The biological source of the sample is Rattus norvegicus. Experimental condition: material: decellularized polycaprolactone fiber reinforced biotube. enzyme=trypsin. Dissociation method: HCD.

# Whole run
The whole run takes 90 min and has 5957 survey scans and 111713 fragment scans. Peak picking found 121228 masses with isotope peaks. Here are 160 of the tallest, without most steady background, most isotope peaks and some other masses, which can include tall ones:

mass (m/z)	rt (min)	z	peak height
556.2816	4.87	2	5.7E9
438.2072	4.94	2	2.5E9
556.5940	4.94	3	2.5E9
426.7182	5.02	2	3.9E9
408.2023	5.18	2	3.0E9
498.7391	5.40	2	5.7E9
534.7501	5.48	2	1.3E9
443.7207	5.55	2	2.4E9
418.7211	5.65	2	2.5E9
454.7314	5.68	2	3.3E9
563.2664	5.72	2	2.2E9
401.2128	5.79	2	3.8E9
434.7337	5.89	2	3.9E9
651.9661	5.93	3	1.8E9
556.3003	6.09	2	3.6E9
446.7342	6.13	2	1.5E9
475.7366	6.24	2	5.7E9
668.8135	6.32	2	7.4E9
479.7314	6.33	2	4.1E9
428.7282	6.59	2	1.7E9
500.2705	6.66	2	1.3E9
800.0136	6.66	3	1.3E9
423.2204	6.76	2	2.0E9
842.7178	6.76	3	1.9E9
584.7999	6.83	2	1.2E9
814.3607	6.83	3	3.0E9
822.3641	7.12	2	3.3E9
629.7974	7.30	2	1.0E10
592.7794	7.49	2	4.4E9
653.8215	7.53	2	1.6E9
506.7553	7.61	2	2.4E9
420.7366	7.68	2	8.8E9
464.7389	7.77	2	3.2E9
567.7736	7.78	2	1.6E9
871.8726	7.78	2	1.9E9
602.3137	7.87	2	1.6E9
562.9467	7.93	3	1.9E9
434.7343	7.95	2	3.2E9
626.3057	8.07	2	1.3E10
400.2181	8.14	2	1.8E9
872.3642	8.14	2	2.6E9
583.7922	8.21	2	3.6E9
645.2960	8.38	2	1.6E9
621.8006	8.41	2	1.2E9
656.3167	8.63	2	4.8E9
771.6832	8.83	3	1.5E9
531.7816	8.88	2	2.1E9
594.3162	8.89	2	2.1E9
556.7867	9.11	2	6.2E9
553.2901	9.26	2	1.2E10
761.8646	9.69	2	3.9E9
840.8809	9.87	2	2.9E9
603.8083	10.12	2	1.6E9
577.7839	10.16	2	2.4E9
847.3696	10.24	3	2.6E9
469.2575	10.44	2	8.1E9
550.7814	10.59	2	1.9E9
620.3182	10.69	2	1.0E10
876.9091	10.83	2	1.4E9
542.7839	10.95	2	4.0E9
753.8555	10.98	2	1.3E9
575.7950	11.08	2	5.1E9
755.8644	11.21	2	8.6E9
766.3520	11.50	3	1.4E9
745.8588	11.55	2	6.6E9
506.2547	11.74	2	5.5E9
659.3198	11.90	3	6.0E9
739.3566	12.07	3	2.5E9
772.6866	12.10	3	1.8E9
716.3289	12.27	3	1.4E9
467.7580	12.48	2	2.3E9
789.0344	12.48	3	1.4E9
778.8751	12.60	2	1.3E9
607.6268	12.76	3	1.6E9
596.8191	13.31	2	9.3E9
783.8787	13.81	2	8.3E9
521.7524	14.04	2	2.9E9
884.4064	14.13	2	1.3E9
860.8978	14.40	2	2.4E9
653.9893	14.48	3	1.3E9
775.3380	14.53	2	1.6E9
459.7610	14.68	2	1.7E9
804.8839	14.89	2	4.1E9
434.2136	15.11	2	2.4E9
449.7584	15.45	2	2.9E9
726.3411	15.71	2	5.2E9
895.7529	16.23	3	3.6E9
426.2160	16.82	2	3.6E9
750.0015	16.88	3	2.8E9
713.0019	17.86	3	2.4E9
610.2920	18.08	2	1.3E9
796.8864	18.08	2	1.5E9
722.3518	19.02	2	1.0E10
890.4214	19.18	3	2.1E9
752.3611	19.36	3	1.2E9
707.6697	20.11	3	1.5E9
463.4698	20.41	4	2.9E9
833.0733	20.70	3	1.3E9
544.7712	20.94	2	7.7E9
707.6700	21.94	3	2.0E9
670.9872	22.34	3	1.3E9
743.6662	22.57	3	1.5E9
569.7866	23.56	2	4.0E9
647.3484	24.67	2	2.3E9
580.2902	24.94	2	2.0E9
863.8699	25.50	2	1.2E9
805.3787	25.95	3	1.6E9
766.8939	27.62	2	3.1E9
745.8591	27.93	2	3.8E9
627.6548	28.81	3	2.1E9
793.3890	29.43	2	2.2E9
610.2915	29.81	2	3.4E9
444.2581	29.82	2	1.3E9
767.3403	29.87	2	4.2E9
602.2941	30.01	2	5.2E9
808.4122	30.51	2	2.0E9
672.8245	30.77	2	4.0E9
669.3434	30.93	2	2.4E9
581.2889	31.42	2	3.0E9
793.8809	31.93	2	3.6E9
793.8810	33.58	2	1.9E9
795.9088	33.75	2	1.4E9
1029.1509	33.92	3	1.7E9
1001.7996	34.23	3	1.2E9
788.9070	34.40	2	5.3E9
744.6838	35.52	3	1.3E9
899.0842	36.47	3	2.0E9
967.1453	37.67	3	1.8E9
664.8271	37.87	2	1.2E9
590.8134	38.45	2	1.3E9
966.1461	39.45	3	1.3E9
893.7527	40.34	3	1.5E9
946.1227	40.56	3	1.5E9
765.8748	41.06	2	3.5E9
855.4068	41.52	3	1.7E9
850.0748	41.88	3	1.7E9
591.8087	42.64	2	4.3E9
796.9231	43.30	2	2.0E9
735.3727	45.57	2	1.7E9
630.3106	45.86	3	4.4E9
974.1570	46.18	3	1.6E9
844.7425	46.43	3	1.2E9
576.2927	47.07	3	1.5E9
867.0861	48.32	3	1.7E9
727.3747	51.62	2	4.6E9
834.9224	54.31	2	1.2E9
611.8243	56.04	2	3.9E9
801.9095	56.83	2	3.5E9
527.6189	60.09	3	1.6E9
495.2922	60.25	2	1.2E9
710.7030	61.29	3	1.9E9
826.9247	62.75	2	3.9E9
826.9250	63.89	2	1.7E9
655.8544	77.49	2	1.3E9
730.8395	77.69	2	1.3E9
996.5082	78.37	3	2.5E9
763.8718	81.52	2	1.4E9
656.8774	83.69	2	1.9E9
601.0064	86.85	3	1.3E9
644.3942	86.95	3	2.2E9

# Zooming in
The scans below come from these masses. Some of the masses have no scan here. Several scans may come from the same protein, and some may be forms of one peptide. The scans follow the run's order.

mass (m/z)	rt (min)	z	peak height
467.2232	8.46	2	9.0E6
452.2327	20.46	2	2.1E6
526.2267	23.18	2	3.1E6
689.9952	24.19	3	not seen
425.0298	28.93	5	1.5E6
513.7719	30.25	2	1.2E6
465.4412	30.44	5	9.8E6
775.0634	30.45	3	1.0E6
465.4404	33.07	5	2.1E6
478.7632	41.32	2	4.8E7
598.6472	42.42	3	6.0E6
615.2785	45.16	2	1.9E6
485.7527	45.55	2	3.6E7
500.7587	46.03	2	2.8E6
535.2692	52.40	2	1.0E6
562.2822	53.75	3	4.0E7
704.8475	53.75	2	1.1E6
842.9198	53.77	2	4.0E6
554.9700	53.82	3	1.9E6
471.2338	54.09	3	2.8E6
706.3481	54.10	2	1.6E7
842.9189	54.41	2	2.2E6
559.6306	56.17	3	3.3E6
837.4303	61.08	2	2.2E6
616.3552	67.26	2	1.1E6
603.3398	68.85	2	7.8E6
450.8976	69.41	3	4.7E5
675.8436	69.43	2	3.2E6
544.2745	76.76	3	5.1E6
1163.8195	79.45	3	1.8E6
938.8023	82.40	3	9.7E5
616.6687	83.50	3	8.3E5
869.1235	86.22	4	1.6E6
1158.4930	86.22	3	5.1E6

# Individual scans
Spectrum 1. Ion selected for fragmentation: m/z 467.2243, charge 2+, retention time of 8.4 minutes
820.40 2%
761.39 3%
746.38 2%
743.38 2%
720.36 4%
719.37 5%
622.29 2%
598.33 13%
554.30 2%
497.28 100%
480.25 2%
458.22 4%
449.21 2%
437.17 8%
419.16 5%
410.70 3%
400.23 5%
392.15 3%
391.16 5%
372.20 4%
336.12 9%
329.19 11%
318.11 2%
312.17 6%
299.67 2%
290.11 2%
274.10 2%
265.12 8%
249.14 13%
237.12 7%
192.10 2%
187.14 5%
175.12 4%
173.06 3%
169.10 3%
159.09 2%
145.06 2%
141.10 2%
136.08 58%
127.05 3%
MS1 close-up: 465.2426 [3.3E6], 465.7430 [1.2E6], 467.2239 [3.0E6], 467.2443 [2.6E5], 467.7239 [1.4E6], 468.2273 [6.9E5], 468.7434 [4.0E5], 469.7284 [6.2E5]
Interpreted peaks: {"136.08": "immonium Y", "141.10": "PA-CO internal", "145.06": "a2", "169.10": "PA internal", "173.06": "b2", "175.12": "y1", "237.12": "YT-CO internal", "249.14": "y5++", "265.12": "YT internal", "299.67": "y6++", "312.17": "y3-NH3", "318.11": "b3-H2O", "329.19": "y3", "336.12": "b3", "372.20": "y7-H2O++", "400.23": "y4", "419.16": "b4-H2O", "437.17": "b4", "458.22": "prec-H2O++", "480.25": "y5-NH3", "497.28": "y5", "598.33": "y6", "743.38": "y7-H2O", "761.39": "y7"}
Peptide call: GDYTPAPGR (prob. 99%)
Protein: a variant or close relative of RT1.A1(F) protein (RT1.A1(f), Q31257)

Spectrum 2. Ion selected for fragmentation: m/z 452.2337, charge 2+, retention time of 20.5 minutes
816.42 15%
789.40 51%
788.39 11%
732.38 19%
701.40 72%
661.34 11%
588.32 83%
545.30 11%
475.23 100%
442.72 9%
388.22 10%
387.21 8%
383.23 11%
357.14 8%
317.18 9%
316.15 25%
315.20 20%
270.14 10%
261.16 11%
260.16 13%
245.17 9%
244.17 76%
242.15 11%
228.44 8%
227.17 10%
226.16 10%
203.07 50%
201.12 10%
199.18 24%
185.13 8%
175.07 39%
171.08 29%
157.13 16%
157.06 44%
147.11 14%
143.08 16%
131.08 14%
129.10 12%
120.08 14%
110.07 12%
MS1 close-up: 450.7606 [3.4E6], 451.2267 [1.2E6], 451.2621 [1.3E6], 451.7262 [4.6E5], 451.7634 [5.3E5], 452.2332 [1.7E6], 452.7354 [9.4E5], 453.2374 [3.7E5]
Interpreted peaks: {"129.10": "y1-H2O", "147.11": "y1", "175.07": "a2", "199.18": "LI-CO internal", "203.07": "b2", "226.16": "y2-H2O", "227.17": "LI internal", "244.17": "y2", "315.20": "y3", "316.15": "b3", "387.21": "LIC[+57.0215] internal", "475.23": "y4", "588.32": "y5", "701.40": "y6", "816.42": "y7"}
Peptide call: SDLIC[+57.0215]APK (prob. 99%)
Protein: Coronin (Coro1c, A6J220)

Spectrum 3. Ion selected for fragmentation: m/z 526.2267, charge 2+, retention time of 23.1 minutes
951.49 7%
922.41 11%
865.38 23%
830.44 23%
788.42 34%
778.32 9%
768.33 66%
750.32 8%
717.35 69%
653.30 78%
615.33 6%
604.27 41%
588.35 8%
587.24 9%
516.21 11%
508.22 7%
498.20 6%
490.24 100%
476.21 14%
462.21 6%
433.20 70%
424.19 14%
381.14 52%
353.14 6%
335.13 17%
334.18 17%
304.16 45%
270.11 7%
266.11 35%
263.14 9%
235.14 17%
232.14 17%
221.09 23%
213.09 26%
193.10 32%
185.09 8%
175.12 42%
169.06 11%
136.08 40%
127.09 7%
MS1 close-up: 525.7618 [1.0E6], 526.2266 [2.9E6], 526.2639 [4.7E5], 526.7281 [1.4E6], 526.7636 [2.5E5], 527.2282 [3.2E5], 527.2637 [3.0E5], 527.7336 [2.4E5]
Interpreted peaks: {"136.08": "immonium Y", "169.06": "b2-H2O", "175.12": "y1", "185.09": "PD-CO internal", "213.09": "PD internal", "266.11": "b3-H2O", "270.11": "GPD internal", "304.16": "y2", "381.14": "b4-H2O", "424.19": "y6-H2O++", "433.20": "y6++", "490.24": "y3", "653.30": "y4", "750.32": "y5-H2O", "768.33": "y5", "865.38": "y6", "922.41": "y7"}
Peptide call: EGPDYWER (prob. 99%)
Protein: RT1.A1(F) protein (RT1.A1(f), Q31257)
Probable second peptide in the scan: GYILQEDGR (2+), giving b2 221.09, y2 232.14, b3 334.18, y4 476.21, y5 604.27, y6 717.35, y7 830.44

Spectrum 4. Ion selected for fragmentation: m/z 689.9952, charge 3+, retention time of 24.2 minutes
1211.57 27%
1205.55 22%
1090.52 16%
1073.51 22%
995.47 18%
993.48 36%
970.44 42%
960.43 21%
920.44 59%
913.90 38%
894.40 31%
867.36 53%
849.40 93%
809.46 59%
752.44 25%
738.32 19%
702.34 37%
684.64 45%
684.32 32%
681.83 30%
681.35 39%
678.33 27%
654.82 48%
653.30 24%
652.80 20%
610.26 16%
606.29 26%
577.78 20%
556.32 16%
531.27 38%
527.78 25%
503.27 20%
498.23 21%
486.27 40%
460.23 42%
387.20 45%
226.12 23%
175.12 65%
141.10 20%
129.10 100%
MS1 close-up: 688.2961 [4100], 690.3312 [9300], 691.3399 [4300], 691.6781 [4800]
Interpreted peaks: {"175.12": "y1", "498.23": "y8++", "610.26": "y5", "654.82": "y11++", "684.32": "prec-NH3+++", "738.32": "y6", "867.36": "y7", "913.90": "y15++", "960.43": "b8", "970.44": "y16++", "995.47": "y8", "1073.51": "b9", "1090.52": "y9-H2O"}
Peptide call: KLEEEMAELKEQC[+57.0215]STSR (prob. 99%)
Protein: Tenascin-N (Tnn, D3ZK14)

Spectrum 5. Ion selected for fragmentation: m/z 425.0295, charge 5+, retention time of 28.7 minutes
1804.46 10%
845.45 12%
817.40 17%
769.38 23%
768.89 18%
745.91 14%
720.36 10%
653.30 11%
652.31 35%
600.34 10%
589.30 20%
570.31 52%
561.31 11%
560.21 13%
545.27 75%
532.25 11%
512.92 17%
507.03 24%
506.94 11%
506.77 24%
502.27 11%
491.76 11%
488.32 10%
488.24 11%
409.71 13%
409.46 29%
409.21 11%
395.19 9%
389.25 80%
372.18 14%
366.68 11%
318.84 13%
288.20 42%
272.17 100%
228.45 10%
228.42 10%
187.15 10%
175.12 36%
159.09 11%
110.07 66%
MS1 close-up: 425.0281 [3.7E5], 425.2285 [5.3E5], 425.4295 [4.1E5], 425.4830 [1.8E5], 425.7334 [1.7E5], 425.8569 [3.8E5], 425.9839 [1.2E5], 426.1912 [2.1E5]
Interpreted peaks: {"110.07": "immonium H", "175.12": "y1", "288.20": "y2", "366.68": "b7++", "389.25": "y3", "395.19": "b4", "488.32": "y4", "491.76": "b9++", "506.94": "b14+++", "532.25": "b5", "545.27": "b15+++", "561.31": "y10-H2O++", "570.31": "y10++", "745.91": "y13++", "817.40": "b15++", "845.45": "b8"}
Peptide call: PPEAHVTLHPRPEGDVTLR (prob. 99%)
Protein: a variant or close relative of RT1.A1(F) protein (RT1.A1(f), Q31257)

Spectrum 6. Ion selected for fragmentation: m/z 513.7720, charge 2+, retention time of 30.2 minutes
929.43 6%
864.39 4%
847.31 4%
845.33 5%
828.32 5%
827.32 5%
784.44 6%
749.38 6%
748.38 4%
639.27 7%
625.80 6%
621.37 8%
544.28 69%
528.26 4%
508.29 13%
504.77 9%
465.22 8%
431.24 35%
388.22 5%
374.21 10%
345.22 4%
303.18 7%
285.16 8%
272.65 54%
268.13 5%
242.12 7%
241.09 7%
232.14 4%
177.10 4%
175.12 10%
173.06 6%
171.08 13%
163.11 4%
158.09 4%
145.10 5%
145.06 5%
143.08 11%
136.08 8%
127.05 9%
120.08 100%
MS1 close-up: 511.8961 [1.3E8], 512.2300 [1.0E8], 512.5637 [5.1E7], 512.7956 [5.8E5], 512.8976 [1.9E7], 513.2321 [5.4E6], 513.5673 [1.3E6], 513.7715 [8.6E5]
Interpreted peaks: {"136.08": "immonium Y", "158.09": "y1-NH3", "175.12": "y1", "345.22": "y3", "504.77": "prec-H2O++", "508.29": "y4", "621.37": "y5", "784.44": "y6"}
Peptide call: QNYLYAVR (prob. 90%)
Protein: NADH dehydrogenase [ubiquinone] 1 subunit C2 (Ndufc2, A6I691)

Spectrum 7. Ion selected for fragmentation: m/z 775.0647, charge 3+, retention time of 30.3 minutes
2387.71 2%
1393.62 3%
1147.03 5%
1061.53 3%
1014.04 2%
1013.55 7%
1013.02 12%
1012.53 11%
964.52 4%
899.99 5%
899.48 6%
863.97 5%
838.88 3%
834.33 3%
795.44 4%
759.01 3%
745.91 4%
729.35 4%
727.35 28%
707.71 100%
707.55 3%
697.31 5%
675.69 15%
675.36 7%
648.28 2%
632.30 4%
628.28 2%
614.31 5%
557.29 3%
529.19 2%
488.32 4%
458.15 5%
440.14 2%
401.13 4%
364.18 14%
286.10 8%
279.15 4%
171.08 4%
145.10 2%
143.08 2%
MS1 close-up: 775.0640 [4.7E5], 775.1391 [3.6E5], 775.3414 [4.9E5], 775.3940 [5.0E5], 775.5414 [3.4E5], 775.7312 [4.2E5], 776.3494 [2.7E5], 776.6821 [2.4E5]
Interpreted peaks: {"488.32": "y4", "675.36": "y18+++", "675.69": "y18+++ isotope", "707.71": "y19+++", "745.91": "y13++", "795.44": "y14++", "863.97": "y15++", "1012.53": "y18++"}
Peptide call: SDPPEAHVTLHPRPEGDVTLR (prob. 90%)
Protein: a variant or close relative of RT1.A1(F) protein (RT1.A1(f), Q31257)

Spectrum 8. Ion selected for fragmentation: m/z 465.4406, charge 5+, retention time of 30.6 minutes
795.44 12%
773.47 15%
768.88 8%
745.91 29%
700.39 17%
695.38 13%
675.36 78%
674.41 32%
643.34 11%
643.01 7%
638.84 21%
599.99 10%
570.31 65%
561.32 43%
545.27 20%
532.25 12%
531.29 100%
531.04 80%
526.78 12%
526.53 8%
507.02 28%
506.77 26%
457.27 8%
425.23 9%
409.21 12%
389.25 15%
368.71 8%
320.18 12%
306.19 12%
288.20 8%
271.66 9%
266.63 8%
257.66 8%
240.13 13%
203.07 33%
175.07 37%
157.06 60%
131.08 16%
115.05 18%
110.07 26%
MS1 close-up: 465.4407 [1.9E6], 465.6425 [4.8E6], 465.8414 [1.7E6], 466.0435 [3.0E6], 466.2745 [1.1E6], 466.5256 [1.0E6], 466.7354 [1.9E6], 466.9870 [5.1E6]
The same neutral mass as scan 7, at another charge and at about the same time. Recurring here: that scan's y13++, y14++ and y18+++.
Interpreted peaks: {"110.07": "immonium H", "175.07": "a2", "203.07": "b2", "288.20": "y2", "389.25": "y3", "532.25": "PPEAH internal", "570.31": "y10++", "599.99": "y16+++", "638.84": "y11++", "643.01": "y17+++", "643.34": "y6-NH3", "675.36": "y18+++", "695.38": "y12++", "745.91": "y13++", "795.44": "y14++"}
Peptide call: SDPPEAHVTLHPRPEGDVTLR (prob. 99%)
Protein: a variant or close relative of RT1.A1(F) protein (RT1.A1(f), Q31257)

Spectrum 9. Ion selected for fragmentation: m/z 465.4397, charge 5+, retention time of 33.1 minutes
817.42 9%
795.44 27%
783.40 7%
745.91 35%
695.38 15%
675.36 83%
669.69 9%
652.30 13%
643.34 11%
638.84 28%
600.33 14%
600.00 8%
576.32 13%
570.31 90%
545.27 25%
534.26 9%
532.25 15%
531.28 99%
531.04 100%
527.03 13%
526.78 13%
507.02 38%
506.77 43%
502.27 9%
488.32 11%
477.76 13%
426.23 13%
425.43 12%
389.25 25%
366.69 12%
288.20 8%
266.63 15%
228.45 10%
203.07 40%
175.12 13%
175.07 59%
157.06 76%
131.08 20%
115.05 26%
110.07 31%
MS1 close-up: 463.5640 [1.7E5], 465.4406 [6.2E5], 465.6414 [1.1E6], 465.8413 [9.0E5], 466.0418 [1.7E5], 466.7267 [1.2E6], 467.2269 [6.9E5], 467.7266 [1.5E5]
Same precursor as scan 8, but 3 min later. Shared peaks include that scan's y3, y10++, y11++, y12++, y13++, y14++, y16+++ and y18+++.
Interpreted peaks: {"110.07": "immonium H", "175.07": "a2", "175.12": "y1", "203.07": "b2", "288.20": "y2", "389.25": "y3", "426.23": "y11+++", "488.32": "y4", "532.25": "PPEAH internal", "570.31": "y10++", "576.32": "y15+++", "600.00": "y16+++", "600.33": "y16+++ isotope", "638.84": "y11++", "643.34": "y6-NH3", "652.30": "PRPEGD internal", "675.36": "y18+++", "695.38": "y12++", "745.91": "y13++", "795.44": "y14++"}
Peptide call: SDPPEAHVTLHPRPEGDVTLR (prob. 99%)
Protein: a variant or close relative of RT1.A1(F) protein (RT1.A1(f), Q31257)

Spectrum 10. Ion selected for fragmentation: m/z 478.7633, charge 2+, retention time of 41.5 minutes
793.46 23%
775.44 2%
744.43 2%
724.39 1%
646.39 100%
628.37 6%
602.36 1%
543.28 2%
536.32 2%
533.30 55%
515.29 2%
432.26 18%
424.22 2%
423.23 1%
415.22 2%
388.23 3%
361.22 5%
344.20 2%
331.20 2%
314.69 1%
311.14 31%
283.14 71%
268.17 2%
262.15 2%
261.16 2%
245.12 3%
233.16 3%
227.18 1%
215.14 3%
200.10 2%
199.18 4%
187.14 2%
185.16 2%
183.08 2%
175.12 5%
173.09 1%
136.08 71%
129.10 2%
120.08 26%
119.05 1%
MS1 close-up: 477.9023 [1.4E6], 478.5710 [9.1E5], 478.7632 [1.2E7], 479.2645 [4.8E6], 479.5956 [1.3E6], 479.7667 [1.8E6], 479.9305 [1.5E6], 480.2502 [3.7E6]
Interpreted peaks: {"120.08": "immonium F", "136.08": "immonium Y", "173.09": "TA internal", "175.12": "y1", "187.14": "LT-CO internal", "215.14": "LT internal", "233.16": "FL-CO internal", "245.12": "y2-NH3", "261.16": "FL internal", "262.15": "y2", "283.14": "a2", "311.14": "b2", "314.69": "y6-H2O++", "344.20": "y3-NH3", "361.22": "y3", "388.23": "y7-H2O++", "424.22": "b3", "432.26": "y4", "515.29": "y5-H2O", "533.30": "y5", "628.37": "y6-H2O", "646.39": "y6", "775.44": "y7-H2O", "793.46": "y7"}
Peptide call: YFLTAVSR (prob. 99%)
Protein: a variant or close relative of RT1.A1(F) protein (RT1.A1(f), Q31257)

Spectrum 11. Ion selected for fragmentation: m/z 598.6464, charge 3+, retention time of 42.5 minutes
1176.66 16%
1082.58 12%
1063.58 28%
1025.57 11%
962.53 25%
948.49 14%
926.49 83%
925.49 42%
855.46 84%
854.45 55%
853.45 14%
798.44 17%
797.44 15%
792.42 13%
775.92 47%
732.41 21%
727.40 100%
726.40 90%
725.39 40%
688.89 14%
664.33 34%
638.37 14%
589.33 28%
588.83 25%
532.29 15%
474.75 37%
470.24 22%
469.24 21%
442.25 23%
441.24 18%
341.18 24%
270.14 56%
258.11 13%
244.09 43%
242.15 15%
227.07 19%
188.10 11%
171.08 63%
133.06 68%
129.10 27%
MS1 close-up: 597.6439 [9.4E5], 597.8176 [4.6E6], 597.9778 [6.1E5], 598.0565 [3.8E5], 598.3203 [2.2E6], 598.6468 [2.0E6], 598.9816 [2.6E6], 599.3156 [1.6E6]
Interpreted peaks: {"129.10": "y1-H2O", "227.07": "b2-NH3", "244.09": "b2", "258.11": "GEA internal", "532.29": "y10++", "588.83": "y11++", "589.33": "y11++ isotope", "638.37": "y12++", "664.33": "y6", "688.89": "y13++", "732.41": "y14++", "775.92": "y15++", "792.42": "y7", "962.53": "y9", "1063.58": "y10", "1176.66": "y11"}
Peptide call: DQSSTVLTGLKPGEAYK (prob. 99%)
Protein: Tenascin-N (Tnn, D3ZK14)

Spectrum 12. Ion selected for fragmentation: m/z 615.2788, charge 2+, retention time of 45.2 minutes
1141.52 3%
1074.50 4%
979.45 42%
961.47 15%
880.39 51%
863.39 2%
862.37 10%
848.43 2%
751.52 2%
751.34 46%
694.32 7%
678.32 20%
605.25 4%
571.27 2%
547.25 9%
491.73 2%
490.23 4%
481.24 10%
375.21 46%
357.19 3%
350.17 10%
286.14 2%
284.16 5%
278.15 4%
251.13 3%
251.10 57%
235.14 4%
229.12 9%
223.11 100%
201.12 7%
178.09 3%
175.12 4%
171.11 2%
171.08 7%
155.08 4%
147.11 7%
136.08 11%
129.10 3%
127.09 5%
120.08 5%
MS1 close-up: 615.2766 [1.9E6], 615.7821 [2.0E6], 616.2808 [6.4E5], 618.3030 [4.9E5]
Interpreted peaks: {"120.08": "immonium F", "129.10": "y1-H2O", "136.08": "immonium Y", "147.11": "y1", "223.11": "a2", "251.10": "b2", "278.15": "y2", "286.14": "VEG internal", "350.17": "b3", "357.19": "y3-H2O", "375.21": "y3", "490.23": "y4", "547.25": "y5", "694.32": "y6", "751.34": "y7", "862.37": "y8-H2O", "880.39": "y8", "979.45": "y9"}
Peptide call: SYVEGFGDPMK (prob. 99%)
Protein: Tenascin-N (Tnn, D3ZK14)

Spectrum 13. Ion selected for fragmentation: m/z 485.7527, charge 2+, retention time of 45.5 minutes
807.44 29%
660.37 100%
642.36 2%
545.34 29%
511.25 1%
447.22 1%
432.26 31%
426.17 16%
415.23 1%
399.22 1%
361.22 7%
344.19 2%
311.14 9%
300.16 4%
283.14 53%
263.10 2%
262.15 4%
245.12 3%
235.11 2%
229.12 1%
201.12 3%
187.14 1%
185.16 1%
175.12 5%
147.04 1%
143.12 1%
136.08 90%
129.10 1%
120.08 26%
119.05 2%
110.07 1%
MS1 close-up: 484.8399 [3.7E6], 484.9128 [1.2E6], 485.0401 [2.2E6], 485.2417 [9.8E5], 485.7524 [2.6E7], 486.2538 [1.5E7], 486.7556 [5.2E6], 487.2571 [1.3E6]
Interpreted peaks: {"120.08": "immonium F", "136.08": "immonium Y", "175.12": "y1", "201.12": "DI-CO internal", "229.12": "DI internal", "235.11": "FD-CO internal", "245.12": "y2-NH3", "262.15": "y2", "263.10": "FD internal", "283.14": "a2", "300.16": "DIA internal", "311.14": "b2", "344.19": "y3-NH3", "361.22": "y3", "399.22": "DIAV internal", "415.23": "y4-NH3", "426.17": "b3", "432.26": "y4", "545.34": "y5", "642.36": "y6-H2O", "660.37": "y6", "807.44": "y7"}
Peptide call: YFDIAVSR (prob. 99%)
Protein: RT1.A1(F) protein (RT1.A1(f), Q31257)

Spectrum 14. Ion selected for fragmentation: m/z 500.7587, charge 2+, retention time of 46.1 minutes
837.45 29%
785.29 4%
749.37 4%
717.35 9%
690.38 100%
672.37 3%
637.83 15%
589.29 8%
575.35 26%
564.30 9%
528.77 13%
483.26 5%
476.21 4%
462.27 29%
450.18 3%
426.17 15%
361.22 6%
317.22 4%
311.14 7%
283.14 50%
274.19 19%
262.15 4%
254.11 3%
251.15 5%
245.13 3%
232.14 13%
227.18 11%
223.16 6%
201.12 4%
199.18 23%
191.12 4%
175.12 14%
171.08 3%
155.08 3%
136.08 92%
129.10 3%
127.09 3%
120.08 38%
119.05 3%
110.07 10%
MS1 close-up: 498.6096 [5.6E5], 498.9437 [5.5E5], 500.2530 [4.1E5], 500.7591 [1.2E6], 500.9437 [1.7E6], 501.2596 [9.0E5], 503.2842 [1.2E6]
Interpreted peaks: {"120.08": "immonium F", "136.08": "immonium Y", "175.12": "y1", "201.12": "TV internal", "245.13": "y2-NH3", "262.15": "y2", "283.14": "a2", "311.14": "b2", "361.22": "y3", "426.17": "b3", "462.27": "y4", "575.35": "y5", "672.37": "y6-H2O", "690.38": "y6", "837.45": "y7"}
Peptide call: YFDITVSR (prob. 99%)
Protein: a variant or close relative of RT1.A1(F) protein (RT1.A1(f), Q31257)

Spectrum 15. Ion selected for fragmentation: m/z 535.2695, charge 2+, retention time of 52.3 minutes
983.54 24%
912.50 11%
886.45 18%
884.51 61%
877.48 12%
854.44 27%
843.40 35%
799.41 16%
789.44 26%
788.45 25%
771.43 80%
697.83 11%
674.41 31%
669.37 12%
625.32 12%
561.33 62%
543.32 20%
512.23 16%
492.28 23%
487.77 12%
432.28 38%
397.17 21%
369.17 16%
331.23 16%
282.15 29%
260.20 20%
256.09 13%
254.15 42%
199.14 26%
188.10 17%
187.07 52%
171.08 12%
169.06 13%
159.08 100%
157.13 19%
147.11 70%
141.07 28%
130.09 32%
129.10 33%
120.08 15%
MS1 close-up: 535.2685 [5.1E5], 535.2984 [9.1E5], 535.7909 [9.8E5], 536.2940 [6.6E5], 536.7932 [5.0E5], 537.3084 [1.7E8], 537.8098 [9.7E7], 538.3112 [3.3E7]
Interpreted peaks: {"120.08": "immonium F", "129.10": "y1-H2O", "130.09": "y1-NH3", "147.11": "y1", "188.10": "a2", "256.09": "b3-NH3", "669.37": "y5", "854.44": "y7"}
Peptide call: NTGQLDFFK (prob. 90%)
Protein: Tenascin-N (Tnn, D3ZK14)

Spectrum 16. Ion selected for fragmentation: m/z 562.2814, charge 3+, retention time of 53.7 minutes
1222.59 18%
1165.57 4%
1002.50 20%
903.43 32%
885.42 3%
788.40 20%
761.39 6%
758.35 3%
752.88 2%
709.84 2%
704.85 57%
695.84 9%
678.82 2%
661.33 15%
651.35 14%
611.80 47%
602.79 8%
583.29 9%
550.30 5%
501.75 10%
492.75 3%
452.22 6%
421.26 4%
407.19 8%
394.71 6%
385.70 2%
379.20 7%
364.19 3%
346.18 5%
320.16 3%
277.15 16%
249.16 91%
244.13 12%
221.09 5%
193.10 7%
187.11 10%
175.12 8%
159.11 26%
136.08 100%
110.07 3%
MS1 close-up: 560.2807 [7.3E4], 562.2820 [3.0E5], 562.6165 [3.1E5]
Interpreted peaks: {"110.07": "immonium H", "136.08": "immonium Y", "159.11": "SV-CO internal", "175.12": "y1", "187.11": "SV internal", "193.10": "GY-CO internal", "221.09": "GY internal", "244.13": "SVG internal", "249.16": "a2", "277.15": "b2", "320.16": "VGY internal", "346.18": "b3-H2O", "364.19": "b3", "385.70": "y6-H2O++", "394.71": "y6++", "407.19": "SVGY internal", "421.26": "y3", "452.22": "y7++", "492.75": "y8-H2O++", "501.75": "y8++", "550.30": "y4", "583.29": "y9++", "602.79": "y10-H2O++", "611.80": "y10++", "651.35": "y5", "661.33": "y11++", "695.84": "y12-H2O++", "704.85": "y12++", "761.39": "y13++", "788.40": "y6", "885.42": "y7-H2O", "903.43": "y7", "1002.50": "y8", "1165.57": "y9", "1222.59": "y10"}
Peptide call: YISVGYVDHTEFVR (prob. 99%)
Protein: RT1.A1(F) protein (RT1.A1(f), Q31257)

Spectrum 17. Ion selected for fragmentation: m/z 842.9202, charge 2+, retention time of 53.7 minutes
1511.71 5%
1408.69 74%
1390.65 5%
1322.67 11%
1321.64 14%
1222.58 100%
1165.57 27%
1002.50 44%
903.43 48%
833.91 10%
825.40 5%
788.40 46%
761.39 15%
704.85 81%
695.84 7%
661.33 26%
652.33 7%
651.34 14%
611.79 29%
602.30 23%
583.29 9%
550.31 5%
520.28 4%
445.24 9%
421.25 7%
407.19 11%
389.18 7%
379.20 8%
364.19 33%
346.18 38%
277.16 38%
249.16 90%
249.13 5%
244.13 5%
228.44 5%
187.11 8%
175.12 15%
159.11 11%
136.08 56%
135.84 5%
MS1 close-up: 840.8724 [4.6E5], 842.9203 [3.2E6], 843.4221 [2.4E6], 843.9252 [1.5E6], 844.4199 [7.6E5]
Same neutral mass as scan 16, at another charge and at about the same time. The peaks in common include that scan's y8, y9, y9++, y10, y10++, y11++, y12++ and y13++.
Interpreted peaks: {"136.08": "immonium Y", "159.11": "SV-CO internal", "175.12": "y1", "187.11": "SV internal", "244.13": "SVG internal", "249.16": "a2", "277.16": "b2", "346.18": "b3-H2O", "364.19": "b3", "407.19": "SVGY internal", "421.25": "y3", "445.24": "b4-H2O", "520.28": "b5", "550.31": "y4", "583.29": "y9++", "611.79": "y10++", "651.34": "y5", "652.33": "y11-H2O++", "661.33": "y11++", "695.84": "y12-H2O++", "704.85": "y12++", "761.39": "y13++", "788.40": "y6", "833.91": "prec-H2O++", "903.43": "y7", "1002.50": "y8", "1165.57": "y9", "1222.58": "y10", "1321.64": "y11", "1408.69": "y12"}
Peptide call: YISVGYVDHTEFVR (prob. 99%)
Protein: RT1.A1(F) protein (RT1.A1(f), Q31257)

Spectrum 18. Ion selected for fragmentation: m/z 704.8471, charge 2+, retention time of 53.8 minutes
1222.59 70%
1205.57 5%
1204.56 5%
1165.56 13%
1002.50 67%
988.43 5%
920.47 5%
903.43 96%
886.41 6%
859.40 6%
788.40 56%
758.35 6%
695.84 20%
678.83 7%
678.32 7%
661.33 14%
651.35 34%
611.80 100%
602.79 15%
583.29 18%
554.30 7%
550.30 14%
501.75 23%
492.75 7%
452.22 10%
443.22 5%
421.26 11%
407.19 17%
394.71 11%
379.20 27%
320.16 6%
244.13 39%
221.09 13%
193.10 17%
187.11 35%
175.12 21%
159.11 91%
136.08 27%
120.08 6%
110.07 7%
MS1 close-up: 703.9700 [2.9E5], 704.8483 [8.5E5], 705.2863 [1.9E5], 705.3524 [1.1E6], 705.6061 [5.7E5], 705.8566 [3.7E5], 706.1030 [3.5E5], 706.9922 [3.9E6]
Compared with scan 16, this peptide measures about 276.14 Da lighter. The two peak together, so the shorter may have broken off the longer in the ion source. The peaks in common include scan 16's y7++, y8, y8++, y9, y9++, y10, y10++ and y11++.
Interpreted peaks: {"110.07": "immonium H", "120.08": "immonium F", "136.08": "immonium Y", "159.11": "a2", "175.12": "y1", "187.11": "b2", "193.10": "GY-CO internal", "221.09": "GY internal", "244.13": "b3", "320.16": "VGY internal", "379.20": "a4", "394.71": "y6++", "407.19": "b4", "421.26": "y3", "443.22": "y7-H2O++", "452.22": "y7++", "492.75": "y8-H2O++", "501.75": "y8++", "550.30": "y4", "583.29": "y9++", "602.79": "y10-H2O++", "611.80": "y10++", "651.35": "y5", "661.33": "y11++", "695.84": "prec-H2O++", "758.35": "b7", "788.40": "y6", "859.40": "b8", "886.41": "y7-NH3", "903.43": "y7", "988.43": "b9", "1002.50": "y8", "1165.56": "y9", "1204.56": "y10-H2O", "1205.57": "y10-NH3", "1222.59": "y10"}
Peptide call: SVGYVDHTEFVR (prob. 99%)
Protein: RT1.A1(F) protein (RT1.A1(f), Q31257)

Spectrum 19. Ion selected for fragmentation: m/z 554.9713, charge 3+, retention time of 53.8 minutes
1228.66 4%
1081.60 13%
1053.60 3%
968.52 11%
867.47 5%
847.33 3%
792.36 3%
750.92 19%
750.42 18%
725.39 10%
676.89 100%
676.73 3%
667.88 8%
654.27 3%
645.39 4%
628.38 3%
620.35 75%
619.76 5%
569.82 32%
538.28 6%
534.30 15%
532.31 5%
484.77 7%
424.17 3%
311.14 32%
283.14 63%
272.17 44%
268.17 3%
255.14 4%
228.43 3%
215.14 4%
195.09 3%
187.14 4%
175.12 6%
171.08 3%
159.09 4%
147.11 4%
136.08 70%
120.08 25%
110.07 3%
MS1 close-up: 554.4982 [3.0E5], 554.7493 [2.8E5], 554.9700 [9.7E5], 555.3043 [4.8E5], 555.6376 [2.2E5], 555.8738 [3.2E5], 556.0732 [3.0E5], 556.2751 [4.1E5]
Compared with scan 10, the neutral mass is about 706.38 Da heavier. The peaks in common include scan 10's b2 and y1. Shifted by that mass: scan 10's y2 to 968.52 (y9 here).
Interpreted peaks: {"120.08": "immonium F", "136.08": "immonium Y", "175.12": "y1", "187.14": "LT-CO internal", "215.14": "LT internal", "255.14": "y2-NH3", "268.17": "PGL internal", "272.17": "y2", "283.14": "a2", "311.14": "b2", "484.77": "y9++", "534.30": "y10++", "538.28": "b10-NH3++", "569.82": "y11++", "620.35": "y12++", "667.88": "y13-H2O++", "676.89": "y13++", "725.39": "y7", "750.42": "y14++", "750.92": "y14++ isotope", "968.52": "y9"}
Peptide call: YFLTAVSRPGLGEPR (prob. 99%)
Protein: a variant or close relative of RT1.A1(F) protein (RT1.A1(f), Q31257)

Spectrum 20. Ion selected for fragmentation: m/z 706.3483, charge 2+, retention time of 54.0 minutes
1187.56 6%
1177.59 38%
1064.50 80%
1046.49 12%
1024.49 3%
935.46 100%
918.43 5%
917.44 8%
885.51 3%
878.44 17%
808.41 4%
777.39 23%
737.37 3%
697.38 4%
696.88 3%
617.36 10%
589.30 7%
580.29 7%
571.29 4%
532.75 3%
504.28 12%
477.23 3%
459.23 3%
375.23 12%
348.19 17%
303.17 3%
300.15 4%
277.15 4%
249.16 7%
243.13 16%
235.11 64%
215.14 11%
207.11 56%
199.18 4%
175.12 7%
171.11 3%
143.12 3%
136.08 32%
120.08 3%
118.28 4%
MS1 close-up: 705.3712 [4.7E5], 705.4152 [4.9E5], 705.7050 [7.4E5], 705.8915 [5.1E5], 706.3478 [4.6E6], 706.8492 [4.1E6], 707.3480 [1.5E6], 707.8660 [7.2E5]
Interpreted peaks: {"136.08": "immonium Y", "175.12": "y1", "207.11": "a2", "215.14": "LE-CO internal", "235.11": "b2", "243.13": "LE internal", "249.16": "YL-CO internal", "277.15": "YL internal", "300.15": "LEG internal", "348.19": "b3", "375.23": "y3", "459.23": "b4-H2O", "477.23": "b4", "504.28": "y4", "532.75": "y9++", "580.29": "y10-H2O++", "589.30": "y10++", "617.36": "y5", "777.39": "y6", "878.44": "y7", "917.44": "y8-H2O", "918.43": "y8-NH3", "935.46": "y8", "1046.49": "y9-H2O", "1064.50": "y9", "1177.59": "y10"}
Peptide call: AYLEGTC[+57.0215]LESLR (prob. 99%)
Protein: a variant or close relative of RT1.A1(F) protein (RT1.A1(f), Q31257)

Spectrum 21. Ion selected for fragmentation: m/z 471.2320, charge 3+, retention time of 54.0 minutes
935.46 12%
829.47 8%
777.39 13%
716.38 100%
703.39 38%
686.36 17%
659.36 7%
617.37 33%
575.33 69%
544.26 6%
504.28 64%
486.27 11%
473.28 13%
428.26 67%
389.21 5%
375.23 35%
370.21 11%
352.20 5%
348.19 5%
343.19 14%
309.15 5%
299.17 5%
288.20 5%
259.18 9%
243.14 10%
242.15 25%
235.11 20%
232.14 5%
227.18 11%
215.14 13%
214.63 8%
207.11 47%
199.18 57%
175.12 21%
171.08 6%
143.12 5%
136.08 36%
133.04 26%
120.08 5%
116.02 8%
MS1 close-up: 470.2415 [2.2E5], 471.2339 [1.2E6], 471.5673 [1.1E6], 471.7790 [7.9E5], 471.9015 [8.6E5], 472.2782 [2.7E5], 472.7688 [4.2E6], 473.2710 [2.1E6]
Same neutral mass as scan 20, at another charge and at about the same time. Shared peaks include scan 20's b2, b3, y1, y3, y4, y5, y6 and y8.
Interpreted peaks: {"133.04": "immonium C(cam)", "136.08": "immonium Y", "175.12": "y1", "207.11": "a2", "235.11": "b2", "288.20": "y2", "348.19": "b3", "375.23": "y3", "486.27": "y4-H2O", "504.28": "y4", "617.37": "y5", "777.39": "y6", "935.46": "y8"}
Peptide call: AYLEGTC[+57.0215]LESLR (prob. 99%)
Protein: a variant or close relative of RT1.A1(F) protein (RT1.A1(f), Q31257)

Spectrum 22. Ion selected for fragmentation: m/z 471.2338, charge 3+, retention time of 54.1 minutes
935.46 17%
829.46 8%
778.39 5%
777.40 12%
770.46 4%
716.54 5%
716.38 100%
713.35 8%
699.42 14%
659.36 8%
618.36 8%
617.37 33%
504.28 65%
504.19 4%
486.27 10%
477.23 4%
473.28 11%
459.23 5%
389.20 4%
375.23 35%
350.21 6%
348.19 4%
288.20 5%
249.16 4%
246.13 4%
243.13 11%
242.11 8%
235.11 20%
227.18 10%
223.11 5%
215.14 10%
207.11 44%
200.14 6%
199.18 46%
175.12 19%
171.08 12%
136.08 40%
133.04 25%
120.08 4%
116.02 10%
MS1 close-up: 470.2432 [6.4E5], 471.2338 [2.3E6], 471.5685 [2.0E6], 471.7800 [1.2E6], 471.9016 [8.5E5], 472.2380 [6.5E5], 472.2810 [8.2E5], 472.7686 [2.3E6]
Same neutral mass as scan 20, in a different charge state and at about the same time. Recurring here: scan 20's b3, b4, y1, y3, y4, y5, y6 and y8.
Interpreted peaks: {"133.04": "immonium C(cam)", "136.08": "immonium Y", "175.12": "y1", "207.11": "a2", "215.14": "LE-CO internal", "235.11": "b2", "243.13": "LE internal", "288.20": "y2", "348.19": "b3", "375.23": "y3", "389.20": "y6++", "459.23": "b4-H2O", "477.23": "b4", "486.27": "y4-H2O", "504.28": "y4", "617.37": "y5", "777.40": "y6", "935.46": "y8"}
Peptide call: AYLEGTC[+57.0215]LESLR (prob. 99%)
Protein: a variant or close relative of RT1.A1(F) protein (RT1.A1(f), Q31257)

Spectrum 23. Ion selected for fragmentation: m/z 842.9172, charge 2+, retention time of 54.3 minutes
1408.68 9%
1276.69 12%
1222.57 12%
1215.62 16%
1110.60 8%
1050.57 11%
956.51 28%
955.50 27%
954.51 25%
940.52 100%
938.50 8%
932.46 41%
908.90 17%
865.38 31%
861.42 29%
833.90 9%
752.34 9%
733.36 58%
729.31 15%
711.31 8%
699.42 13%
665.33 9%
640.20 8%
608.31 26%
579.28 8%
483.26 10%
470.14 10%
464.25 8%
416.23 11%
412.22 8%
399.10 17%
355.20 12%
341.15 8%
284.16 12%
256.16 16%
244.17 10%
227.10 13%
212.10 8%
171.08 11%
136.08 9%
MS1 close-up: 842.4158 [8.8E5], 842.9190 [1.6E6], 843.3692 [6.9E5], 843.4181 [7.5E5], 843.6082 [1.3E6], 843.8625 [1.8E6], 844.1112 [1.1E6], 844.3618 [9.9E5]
Interpreted peaks: {"136.08": "immonium Y", "665.33": "b6-H2O", "833.90": "prec-H2O++", "1222.57": "y10", "1408.68": "y12"}
Peptide call: YISVGYVDHTEFVR (prob. 60%)
Protein: RT1.A1(F) protein (RT1.A1(f), Q31257), if the peptide is right

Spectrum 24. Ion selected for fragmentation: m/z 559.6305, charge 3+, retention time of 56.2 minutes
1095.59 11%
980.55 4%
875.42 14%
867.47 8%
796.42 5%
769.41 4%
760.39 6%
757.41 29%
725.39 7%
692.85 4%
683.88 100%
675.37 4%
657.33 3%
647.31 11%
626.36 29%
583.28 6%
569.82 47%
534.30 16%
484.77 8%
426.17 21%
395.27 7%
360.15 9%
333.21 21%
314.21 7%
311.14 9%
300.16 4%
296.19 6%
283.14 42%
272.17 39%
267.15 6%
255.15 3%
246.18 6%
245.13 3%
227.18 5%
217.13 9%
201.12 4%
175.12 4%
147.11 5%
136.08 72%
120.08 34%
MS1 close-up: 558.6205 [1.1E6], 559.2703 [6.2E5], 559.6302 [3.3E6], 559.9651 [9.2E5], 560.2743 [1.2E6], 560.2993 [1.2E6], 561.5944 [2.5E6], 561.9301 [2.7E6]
Against scan 13, this peptide measures about 706.38 Da heavier. Shared peaks include scan 13's b2, b3 and y1.
Interpreted peaks: {"120.08": "immonium F", "136.08": "immonium Y", "175.12": "y1", "255.15": "y2-NH3", "272.17": "y2", "283.14": "a2", "300.16": "DIA internal", "311.14": "b2", "426.17": "b3", "484.77": "y9++", "534.30": "y10++", "569.82": "y11++", "626.36": "y12++", "675.37": "y13-NH3++", "683.88": "y13++", "725.39": "y7", "757.41": "y14++"}
Peptide call: YFDIAVSRPGLGEPR (prob. 99%)
Protein: RT1.A1(F) protein (RT1.A1(f), Q31257)

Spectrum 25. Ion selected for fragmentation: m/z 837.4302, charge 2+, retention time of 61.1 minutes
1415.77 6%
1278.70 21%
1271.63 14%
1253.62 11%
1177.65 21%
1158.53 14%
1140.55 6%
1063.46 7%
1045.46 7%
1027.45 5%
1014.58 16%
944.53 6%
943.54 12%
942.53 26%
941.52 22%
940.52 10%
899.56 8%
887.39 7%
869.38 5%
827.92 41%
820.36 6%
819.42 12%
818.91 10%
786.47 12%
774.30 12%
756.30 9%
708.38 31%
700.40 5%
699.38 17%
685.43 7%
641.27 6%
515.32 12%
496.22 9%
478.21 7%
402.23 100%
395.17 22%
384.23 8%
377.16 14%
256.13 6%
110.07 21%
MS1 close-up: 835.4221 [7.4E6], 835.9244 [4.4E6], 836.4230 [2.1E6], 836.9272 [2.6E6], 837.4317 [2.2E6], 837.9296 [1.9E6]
Interpreted peaks: {"110.07": "immonium H", "256.13": "PGT internal", "377.16": "b3-H2O", "384.23": "y4-H2O", "395.17": "b3", "402.23": "y4", "478.21": "b4-H2O", "496.22": "b4", "515.32": "y5", "641.27": "b5-H2O", "685.43": "y7", "699.38": "y13-H2O++", "708.38": "y13++", "756.30": "b6-H2O", "774.30": "b6", "786.47": "y8", "827.92": "prec-H2O++", "869.38": "b7-H2O", "887.39": "b7", "899.56": "y9", "1014.58": "y10", "1027.45": "b9-H2O", "1045.46": "b9", "1140.55": "b10-H2O", "1158.53": "b10", "1177.65": "y11", "1253.62": "b11-H2O", "1271.63": "b11", "1278.70": "y12", "1415.77": "y13"}
Peptide call: EQHTYDITGLLPGTK picked at isotope +1 (prob. 99%)
Protein: Tenascin-N (Tnn, D3ZK14)

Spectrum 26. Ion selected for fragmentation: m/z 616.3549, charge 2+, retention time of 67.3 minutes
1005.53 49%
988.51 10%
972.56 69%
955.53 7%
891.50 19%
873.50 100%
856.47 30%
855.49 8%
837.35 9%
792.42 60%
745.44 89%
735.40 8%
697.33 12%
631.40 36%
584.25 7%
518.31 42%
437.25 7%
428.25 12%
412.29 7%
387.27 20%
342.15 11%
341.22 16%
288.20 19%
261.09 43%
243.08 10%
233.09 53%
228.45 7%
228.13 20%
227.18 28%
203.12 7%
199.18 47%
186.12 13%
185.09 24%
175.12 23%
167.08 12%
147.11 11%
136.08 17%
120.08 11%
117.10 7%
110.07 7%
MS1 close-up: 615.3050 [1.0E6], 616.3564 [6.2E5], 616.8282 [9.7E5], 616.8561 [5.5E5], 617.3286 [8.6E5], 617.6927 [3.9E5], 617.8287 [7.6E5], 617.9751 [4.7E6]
Interpreted peaks: {"120.08": "immonium F", "147.11": "y1", "199.18": "a2", "227.18": "b2", "341.22": "b3", "437.25": "y8-H2O++", "735.40": "y6", "792.42": "y7", "891.50": "y8", "988.51": "y9-NH3", "1005.53": "y9"}
Peptide call: LLNVGFQEALK (prob. 99%)
Protein: Beta-1,4-galactosyltransferase (B4galt1, G3V722)
Probable second peptide in the scan: EMVQNLMVLR (2+), giving y1 175.12, b2 261.09, y2 288.20, y4 518.31, y5 631.40, y6 745.44, y7 873.50, y8 972.56

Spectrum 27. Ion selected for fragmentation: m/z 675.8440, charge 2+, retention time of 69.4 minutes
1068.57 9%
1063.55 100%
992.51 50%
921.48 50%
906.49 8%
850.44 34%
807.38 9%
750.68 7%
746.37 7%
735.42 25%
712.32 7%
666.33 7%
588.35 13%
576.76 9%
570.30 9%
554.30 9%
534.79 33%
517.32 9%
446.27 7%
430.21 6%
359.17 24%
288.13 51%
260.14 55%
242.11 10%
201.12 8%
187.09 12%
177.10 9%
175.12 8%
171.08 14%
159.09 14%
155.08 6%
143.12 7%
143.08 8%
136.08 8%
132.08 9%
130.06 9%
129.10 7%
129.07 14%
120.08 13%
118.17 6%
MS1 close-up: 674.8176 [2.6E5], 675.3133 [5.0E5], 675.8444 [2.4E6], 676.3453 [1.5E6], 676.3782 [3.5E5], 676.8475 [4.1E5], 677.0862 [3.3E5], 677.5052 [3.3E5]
Interpreted peaks: {"120.08": "immonium F", "129.07": "AG internal", "143.08": "AA internal", "159.09": "immonium W", "175.12": "y1", "260.14": "a2", "288.13": "b2", "359.17": "b3", "430.21": "b4", "446.27": "y4", "588.35": "y6", "735.42": "y7", "850.44": "y8", "921.48": "y9", "992.51": "y10", "1063.55": "y11"}
Peptide call: TWAAADFAAGITR (prob. 99%)
Protein: a variant or close relative of RT1.A1(F) protein (RT1.A1(f), Q31257)

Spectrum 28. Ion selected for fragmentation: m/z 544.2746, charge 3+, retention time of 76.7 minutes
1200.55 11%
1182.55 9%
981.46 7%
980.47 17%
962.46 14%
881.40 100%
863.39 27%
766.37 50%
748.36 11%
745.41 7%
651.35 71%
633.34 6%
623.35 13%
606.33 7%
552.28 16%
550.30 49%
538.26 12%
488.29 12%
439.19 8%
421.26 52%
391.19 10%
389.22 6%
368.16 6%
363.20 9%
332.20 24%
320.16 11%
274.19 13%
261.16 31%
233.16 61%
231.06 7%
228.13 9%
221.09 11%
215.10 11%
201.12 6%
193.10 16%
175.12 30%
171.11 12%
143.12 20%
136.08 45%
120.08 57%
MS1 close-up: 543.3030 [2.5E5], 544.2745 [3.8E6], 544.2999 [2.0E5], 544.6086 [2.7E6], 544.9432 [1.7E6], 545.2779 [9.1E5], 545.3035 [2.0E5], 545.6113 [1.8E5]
Interpreted peaks: {"120.08": "immonium F", "136.08": "immonium Y", "143.12": "AV-CO internal", "171.11": "AV internal", "175.12": "y1", "193.10": "GY-CO internal", "215.10": "VD internal", "221.09": "GY internal", "228.13": "AVG internal", "231.06": "DD internal", "233.16": "a2", "261.16": "b2", "274.19": "y2", "320.16": "VGY internal", "332.20": "b3", "421.26": "y3", "488.29": "b5", "550.30": "y4", "623.35": "a6", "633.34": "b6-H2O", "651.35": "b6", "748.36": "y6-H2O", "766.37": "y6", "863.39": "y7-H2O", "881.40": "y7", "962.46": "b9-H2O", "980.47": "b9", "1182.55": "y10-H2O", "1200.55": "y10"}
Peptide call: FIAVGYVDDTEFVR (prob. 99%)
Protein: a variant or close relative of RT1.A1(F) protein (RT1.A1(f), Q31257)

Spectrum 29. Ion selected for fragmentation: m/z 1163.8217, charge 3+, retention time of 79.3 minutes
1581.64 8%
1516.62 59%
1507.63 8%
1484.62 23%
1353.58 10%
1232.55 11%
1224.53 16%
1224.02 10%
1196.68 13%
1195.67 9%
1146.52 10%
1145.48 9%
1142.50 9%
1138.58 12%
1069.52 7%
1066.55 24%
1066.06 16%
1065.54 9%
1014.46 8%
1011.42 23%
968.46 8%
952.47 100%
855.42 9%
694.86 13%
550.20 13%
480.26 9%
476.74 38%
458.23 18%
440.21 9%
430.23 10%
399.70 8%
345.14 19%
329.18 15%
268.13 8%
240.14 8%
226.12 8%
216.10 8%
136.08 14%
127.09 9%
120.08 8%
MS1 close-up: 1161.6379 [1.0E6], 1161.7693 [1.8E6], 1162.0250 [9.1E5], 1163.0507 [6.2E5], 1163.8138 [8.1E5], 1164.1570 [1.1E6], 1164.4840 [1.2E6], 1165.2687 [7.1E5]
Interpreted peaks: {"120.08": "immonium F", "136.08": "immonium Y", "216.10": "SGA internal", "240.14": "b3-H2O", "329.18": "b4", "345.14": "SGAE internal", "430.23": "a5", "440.21": "b5-H2O", "458.23": "b5", "480.26": "y4", "1142.50": "y19++", "1224.02": "y20++", "1224.53": "y20++ isotope", "1232.55": "y11", "1484.62": "y25-CH4SO++", "1507.63": "y25-H2O++", "1516.62": "y25++"}
Peptide call: LSGAEPDDEEYQEFEEM[+15.9949]LEHAETAQDFASR (prob. 60%)
Protein: Vacuole membrane protein 1 (Vmp1, Q91ZQ0), if the peptide is right

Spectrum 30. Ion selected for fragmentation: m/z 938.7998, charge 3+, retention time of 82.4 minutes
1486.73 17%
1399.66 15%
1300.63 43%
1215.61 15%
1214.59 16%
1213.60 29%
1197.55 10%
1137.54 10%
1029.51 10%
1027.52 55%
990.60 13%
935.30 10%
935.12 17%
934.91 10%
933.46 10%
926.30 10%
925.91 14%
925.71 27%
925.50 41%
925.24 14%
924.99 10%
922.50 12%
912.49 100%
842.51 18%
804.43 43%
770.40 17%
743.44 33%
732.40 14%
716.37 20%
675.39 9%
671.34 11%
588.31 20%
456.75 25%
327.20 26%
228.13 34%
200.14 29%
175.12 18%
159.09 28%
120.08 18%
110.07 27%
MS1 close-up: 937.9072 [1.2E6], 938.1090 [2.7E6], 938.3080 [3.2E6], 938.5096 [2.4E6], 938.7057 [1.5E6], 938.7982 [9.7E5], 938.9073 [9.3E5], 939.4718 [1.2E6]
Interpreted peaks: {"159.09": "immonium W", "175.12": "y1", "200.14": "a2", "228.13": "b2", "327.20": "b3", "456.75": "y8++", "588.31": "y5", "671.34": "b6", "716.37": "y6", "912.49": "y8", "1027.52": "y9", "1213.60": "y10", "1300.63": "y11", "1486.73": "y13"}
Peptide call: NLVTDQVTENTLSVSWDPVQANIDR (prob. 99%)
Protein: Tenascin-N (Tnn, D3ZK14)

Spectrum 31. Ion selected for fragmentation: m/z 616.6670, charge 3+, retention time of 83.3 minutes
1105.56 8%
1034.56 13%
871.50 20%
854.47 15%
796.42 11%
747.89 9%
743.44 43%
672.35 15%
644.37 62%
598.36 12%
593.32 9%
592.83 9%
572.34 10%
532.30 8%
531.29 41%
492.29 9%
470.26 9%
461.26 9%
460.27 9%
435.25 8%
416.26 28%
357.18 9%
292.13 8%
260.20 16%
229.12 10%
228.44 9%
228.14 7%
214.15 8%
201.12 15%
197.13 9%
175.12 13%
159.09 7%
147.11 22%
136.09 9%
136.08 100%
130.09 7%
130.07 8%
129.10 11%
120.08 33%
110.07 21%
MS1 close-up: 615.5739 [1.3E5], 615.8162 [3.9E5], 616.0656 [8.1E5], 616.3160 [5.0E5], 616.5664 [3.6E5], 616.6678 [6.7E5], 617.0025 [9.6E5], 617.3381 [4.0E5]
Interpreted peaks: {"136.08": "immonium Y", "175.12": "y1", "201.12": "a2", "228.14": "LN internal", "229.12": "b2", "292.13": "YQ internal", "357.18": "DIQ internal", "416.26": "y3", "470.26": "LDIQ internal", "531.29": "y4", "644.37": "y5", "743.44": "y6", "796.42": "b8-H2O", "854.47": "y7-NH3", "871.50": "y7", "1034.56": "y8", "1105.56": "b10"}
Peptide call: LDGLNSLTYQVLDIQR (prob. 99%)
Protein: Beta-1,4-galactosyltransferase (B4galt1, G3V722)

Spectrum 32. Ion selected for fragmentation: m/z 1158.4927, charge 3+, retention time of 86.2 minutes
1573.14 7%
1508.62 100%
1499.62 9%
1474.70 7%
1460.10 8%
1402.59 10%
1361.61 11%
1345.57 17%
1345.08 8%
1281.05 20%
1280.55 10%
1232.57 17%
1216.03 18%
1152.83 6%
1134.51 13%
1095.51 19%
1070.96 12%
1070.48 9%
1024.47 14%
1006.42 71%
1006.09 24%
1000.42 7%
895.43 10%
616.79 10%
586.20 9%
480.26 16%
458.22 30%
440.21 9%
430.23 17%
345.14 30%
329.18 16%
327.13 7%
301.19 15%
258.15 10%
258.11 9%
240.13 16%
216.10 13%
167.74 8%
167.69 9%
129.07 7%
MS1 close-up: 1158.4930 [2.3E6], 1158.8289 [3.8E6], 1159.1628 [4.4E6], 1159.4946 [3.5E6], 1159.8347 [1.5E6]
Interpreted peaks: {"129.07": "GA internal", "216.10": "SGA internal", "240.13": "b3-H2O", "258.11": "QE internal", "258.15": "b3", "301.19": "a4", "329.18": "b4", "345.14": "SGAE internal", "430.23": "a5", "440.21": "b5-H2O", "458.22": "b5", "480.26": "y4", "586.20": "PDDEE internal", "616.79": "y11++", "895.43": "y8", "1024.47": "y9", "1070.48": "y18++", "1095.51": "y10", "1134.51": "y19++", "1152.83": "prec-NH3+++", "1216.03": "y20++", "1232.57": "y11", "1280.55": "y21++", "1281.05": "y21++ isotope", "1345.08": "y22++", "1345.57": "y22++ isotope", "1361.61": "y12", "1402.59": "y23++", "1460.10": "y24++", "1474.70": "y13", "1499.62": "y25-H2O++", "1508.62": "y25++", "1573.14": "y26++"}
Peptide call: LSGAEPDDEEYQEFEEMLEHAETAQDFASR (prob. 99%)
Protein: Vacuole membrane protein 1 (Vmp1, Q91ZQ0)

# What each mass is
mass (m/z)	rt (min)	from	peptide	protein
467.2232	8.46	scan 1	GDYTPAPGR	a variant or close relative of RT1.A1(f)
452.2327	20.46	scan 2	SDLIC[+57.0215]APK	Coro1c
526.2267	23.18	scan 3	EGPDYWER	RT1.A1(f)
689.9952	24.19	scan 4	KLEEEMAELKEQC[+57.0215]STSR	Tnn
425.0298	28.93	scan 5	PPEAHVTLHPRPEGDVTLR	a variant or close relative of RT1.A1(f)
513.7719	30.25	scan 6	QNYLYAVR	Ndufc2
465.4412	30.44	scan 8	SDPPEAHVTLHPRPEGDVTLR	a variant or close relative of RT1.A1(f)
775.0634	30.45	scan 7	SDPPEAHVTLHPRPEGDVTLR	a variant or close relative of RT1.A1(f)
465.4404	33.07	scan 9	SDPPEAHVTLHPRPEGDVTLR	a variant or close relative of RT1.A1(f)
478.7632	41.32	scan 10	YFLTAVSR	a variant or close relative of RT1.A1(f)
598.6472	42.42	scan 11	DQSSTVLTGLKPGEAYK	Tnn
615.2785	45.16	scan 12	SYVEGFGDPMK	Tnn
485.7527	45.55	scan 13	YFDIAVSR	RT1.A1(f)
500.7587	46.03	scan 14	YFDITVSR	a variant or close relative of RT1.A1(f)
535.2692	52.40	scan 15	NTGQLDFFK	Tnn
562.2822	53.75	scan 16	YISVGYVDHTEFVR	RT1.A1(f)
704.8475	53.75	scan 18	SVGYVDHTEFVR	RT1.A1(f)
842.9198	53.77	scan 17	YISVGYVDHTEFVR	RT1.A1(f)
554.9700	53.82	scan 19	YFLTAVSRPGLGEPR	a variant or close relative of RT1.A1(f)
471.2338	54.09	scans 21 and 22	AYLEGTC[+57.0215]LESLR	a variant or close relative of RT1.A1(f)
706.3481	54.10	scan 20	AYLEGTC[+57.0215]LESLR	a variant or close relative of RT1.A1(f)
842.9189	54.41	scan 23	YISVGYVDHTEFVR (uncertain)	RT1.A1(f), if the peptide is right
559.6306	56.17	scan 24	YFDIAVSRPGLGEPR	RT1.A1(f)
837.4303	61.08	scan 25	EQHTYDITGLLPGTK picked at isotope +1	Tnn
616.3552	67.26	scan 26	LLNVGFQEALK	B4galt1
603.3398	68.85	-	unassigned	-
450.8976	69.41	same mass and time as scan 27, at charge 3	TWAAADFAAGITR	a variant or close relative of RT1.A1(f)
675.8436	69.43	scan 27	TWAAADFAAGITR	a variant or close relative of RT1.A1(f)
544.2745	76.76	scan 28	FIAVGYVDDTEFVR	a variant or close relative of RT1.A1(f)
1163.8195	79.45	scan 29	LSGAEPDDEEYQEFEEM[+15.9949]LEHAETAQDFASR (uncertain)	Vmp1, if the peptide is right
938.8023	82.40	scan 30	NLVTDQVTENTLSVSWDPVQANIDR	Tnn
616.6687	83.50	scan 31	LDGLNSLTYQVLDIQR	B4galt1
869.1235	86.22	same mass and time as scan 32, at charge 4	LSGAEPDDEEYQEFEEMLEHAETAQDFASR	Vmp1
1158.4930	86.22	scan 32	LSGAEPDDEEYQEFEEMLEHAETAQDFASR	Vmp1

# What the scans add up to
- Scans 1, 3, 5, 7, 8, 9, 10, 13, 14, 16, 17, 18, 19, 20, 21, 22, 24, 27 and 28: 14 peptides of RT1.A1(F) protein (RT1.A1(f), Q31257) or of its close relatives. Scan 23 may belong here too.
- Scans 4, 11, 12, 15, 25 and 30: 6 peptides of Tenascin-N (Tnn, D3ZK14). These scans cover residues 114-130, 312-326, 492-508, 624-648, 1379-1387 and 1391-1401 of its 1562 residues.
- Scans 26 and 31: 2 peptides of Beta-1,4-galactosyltransferase (B4galt1, G3V722). These scans cover residues 228-238 and 369-384 of its 399 residues.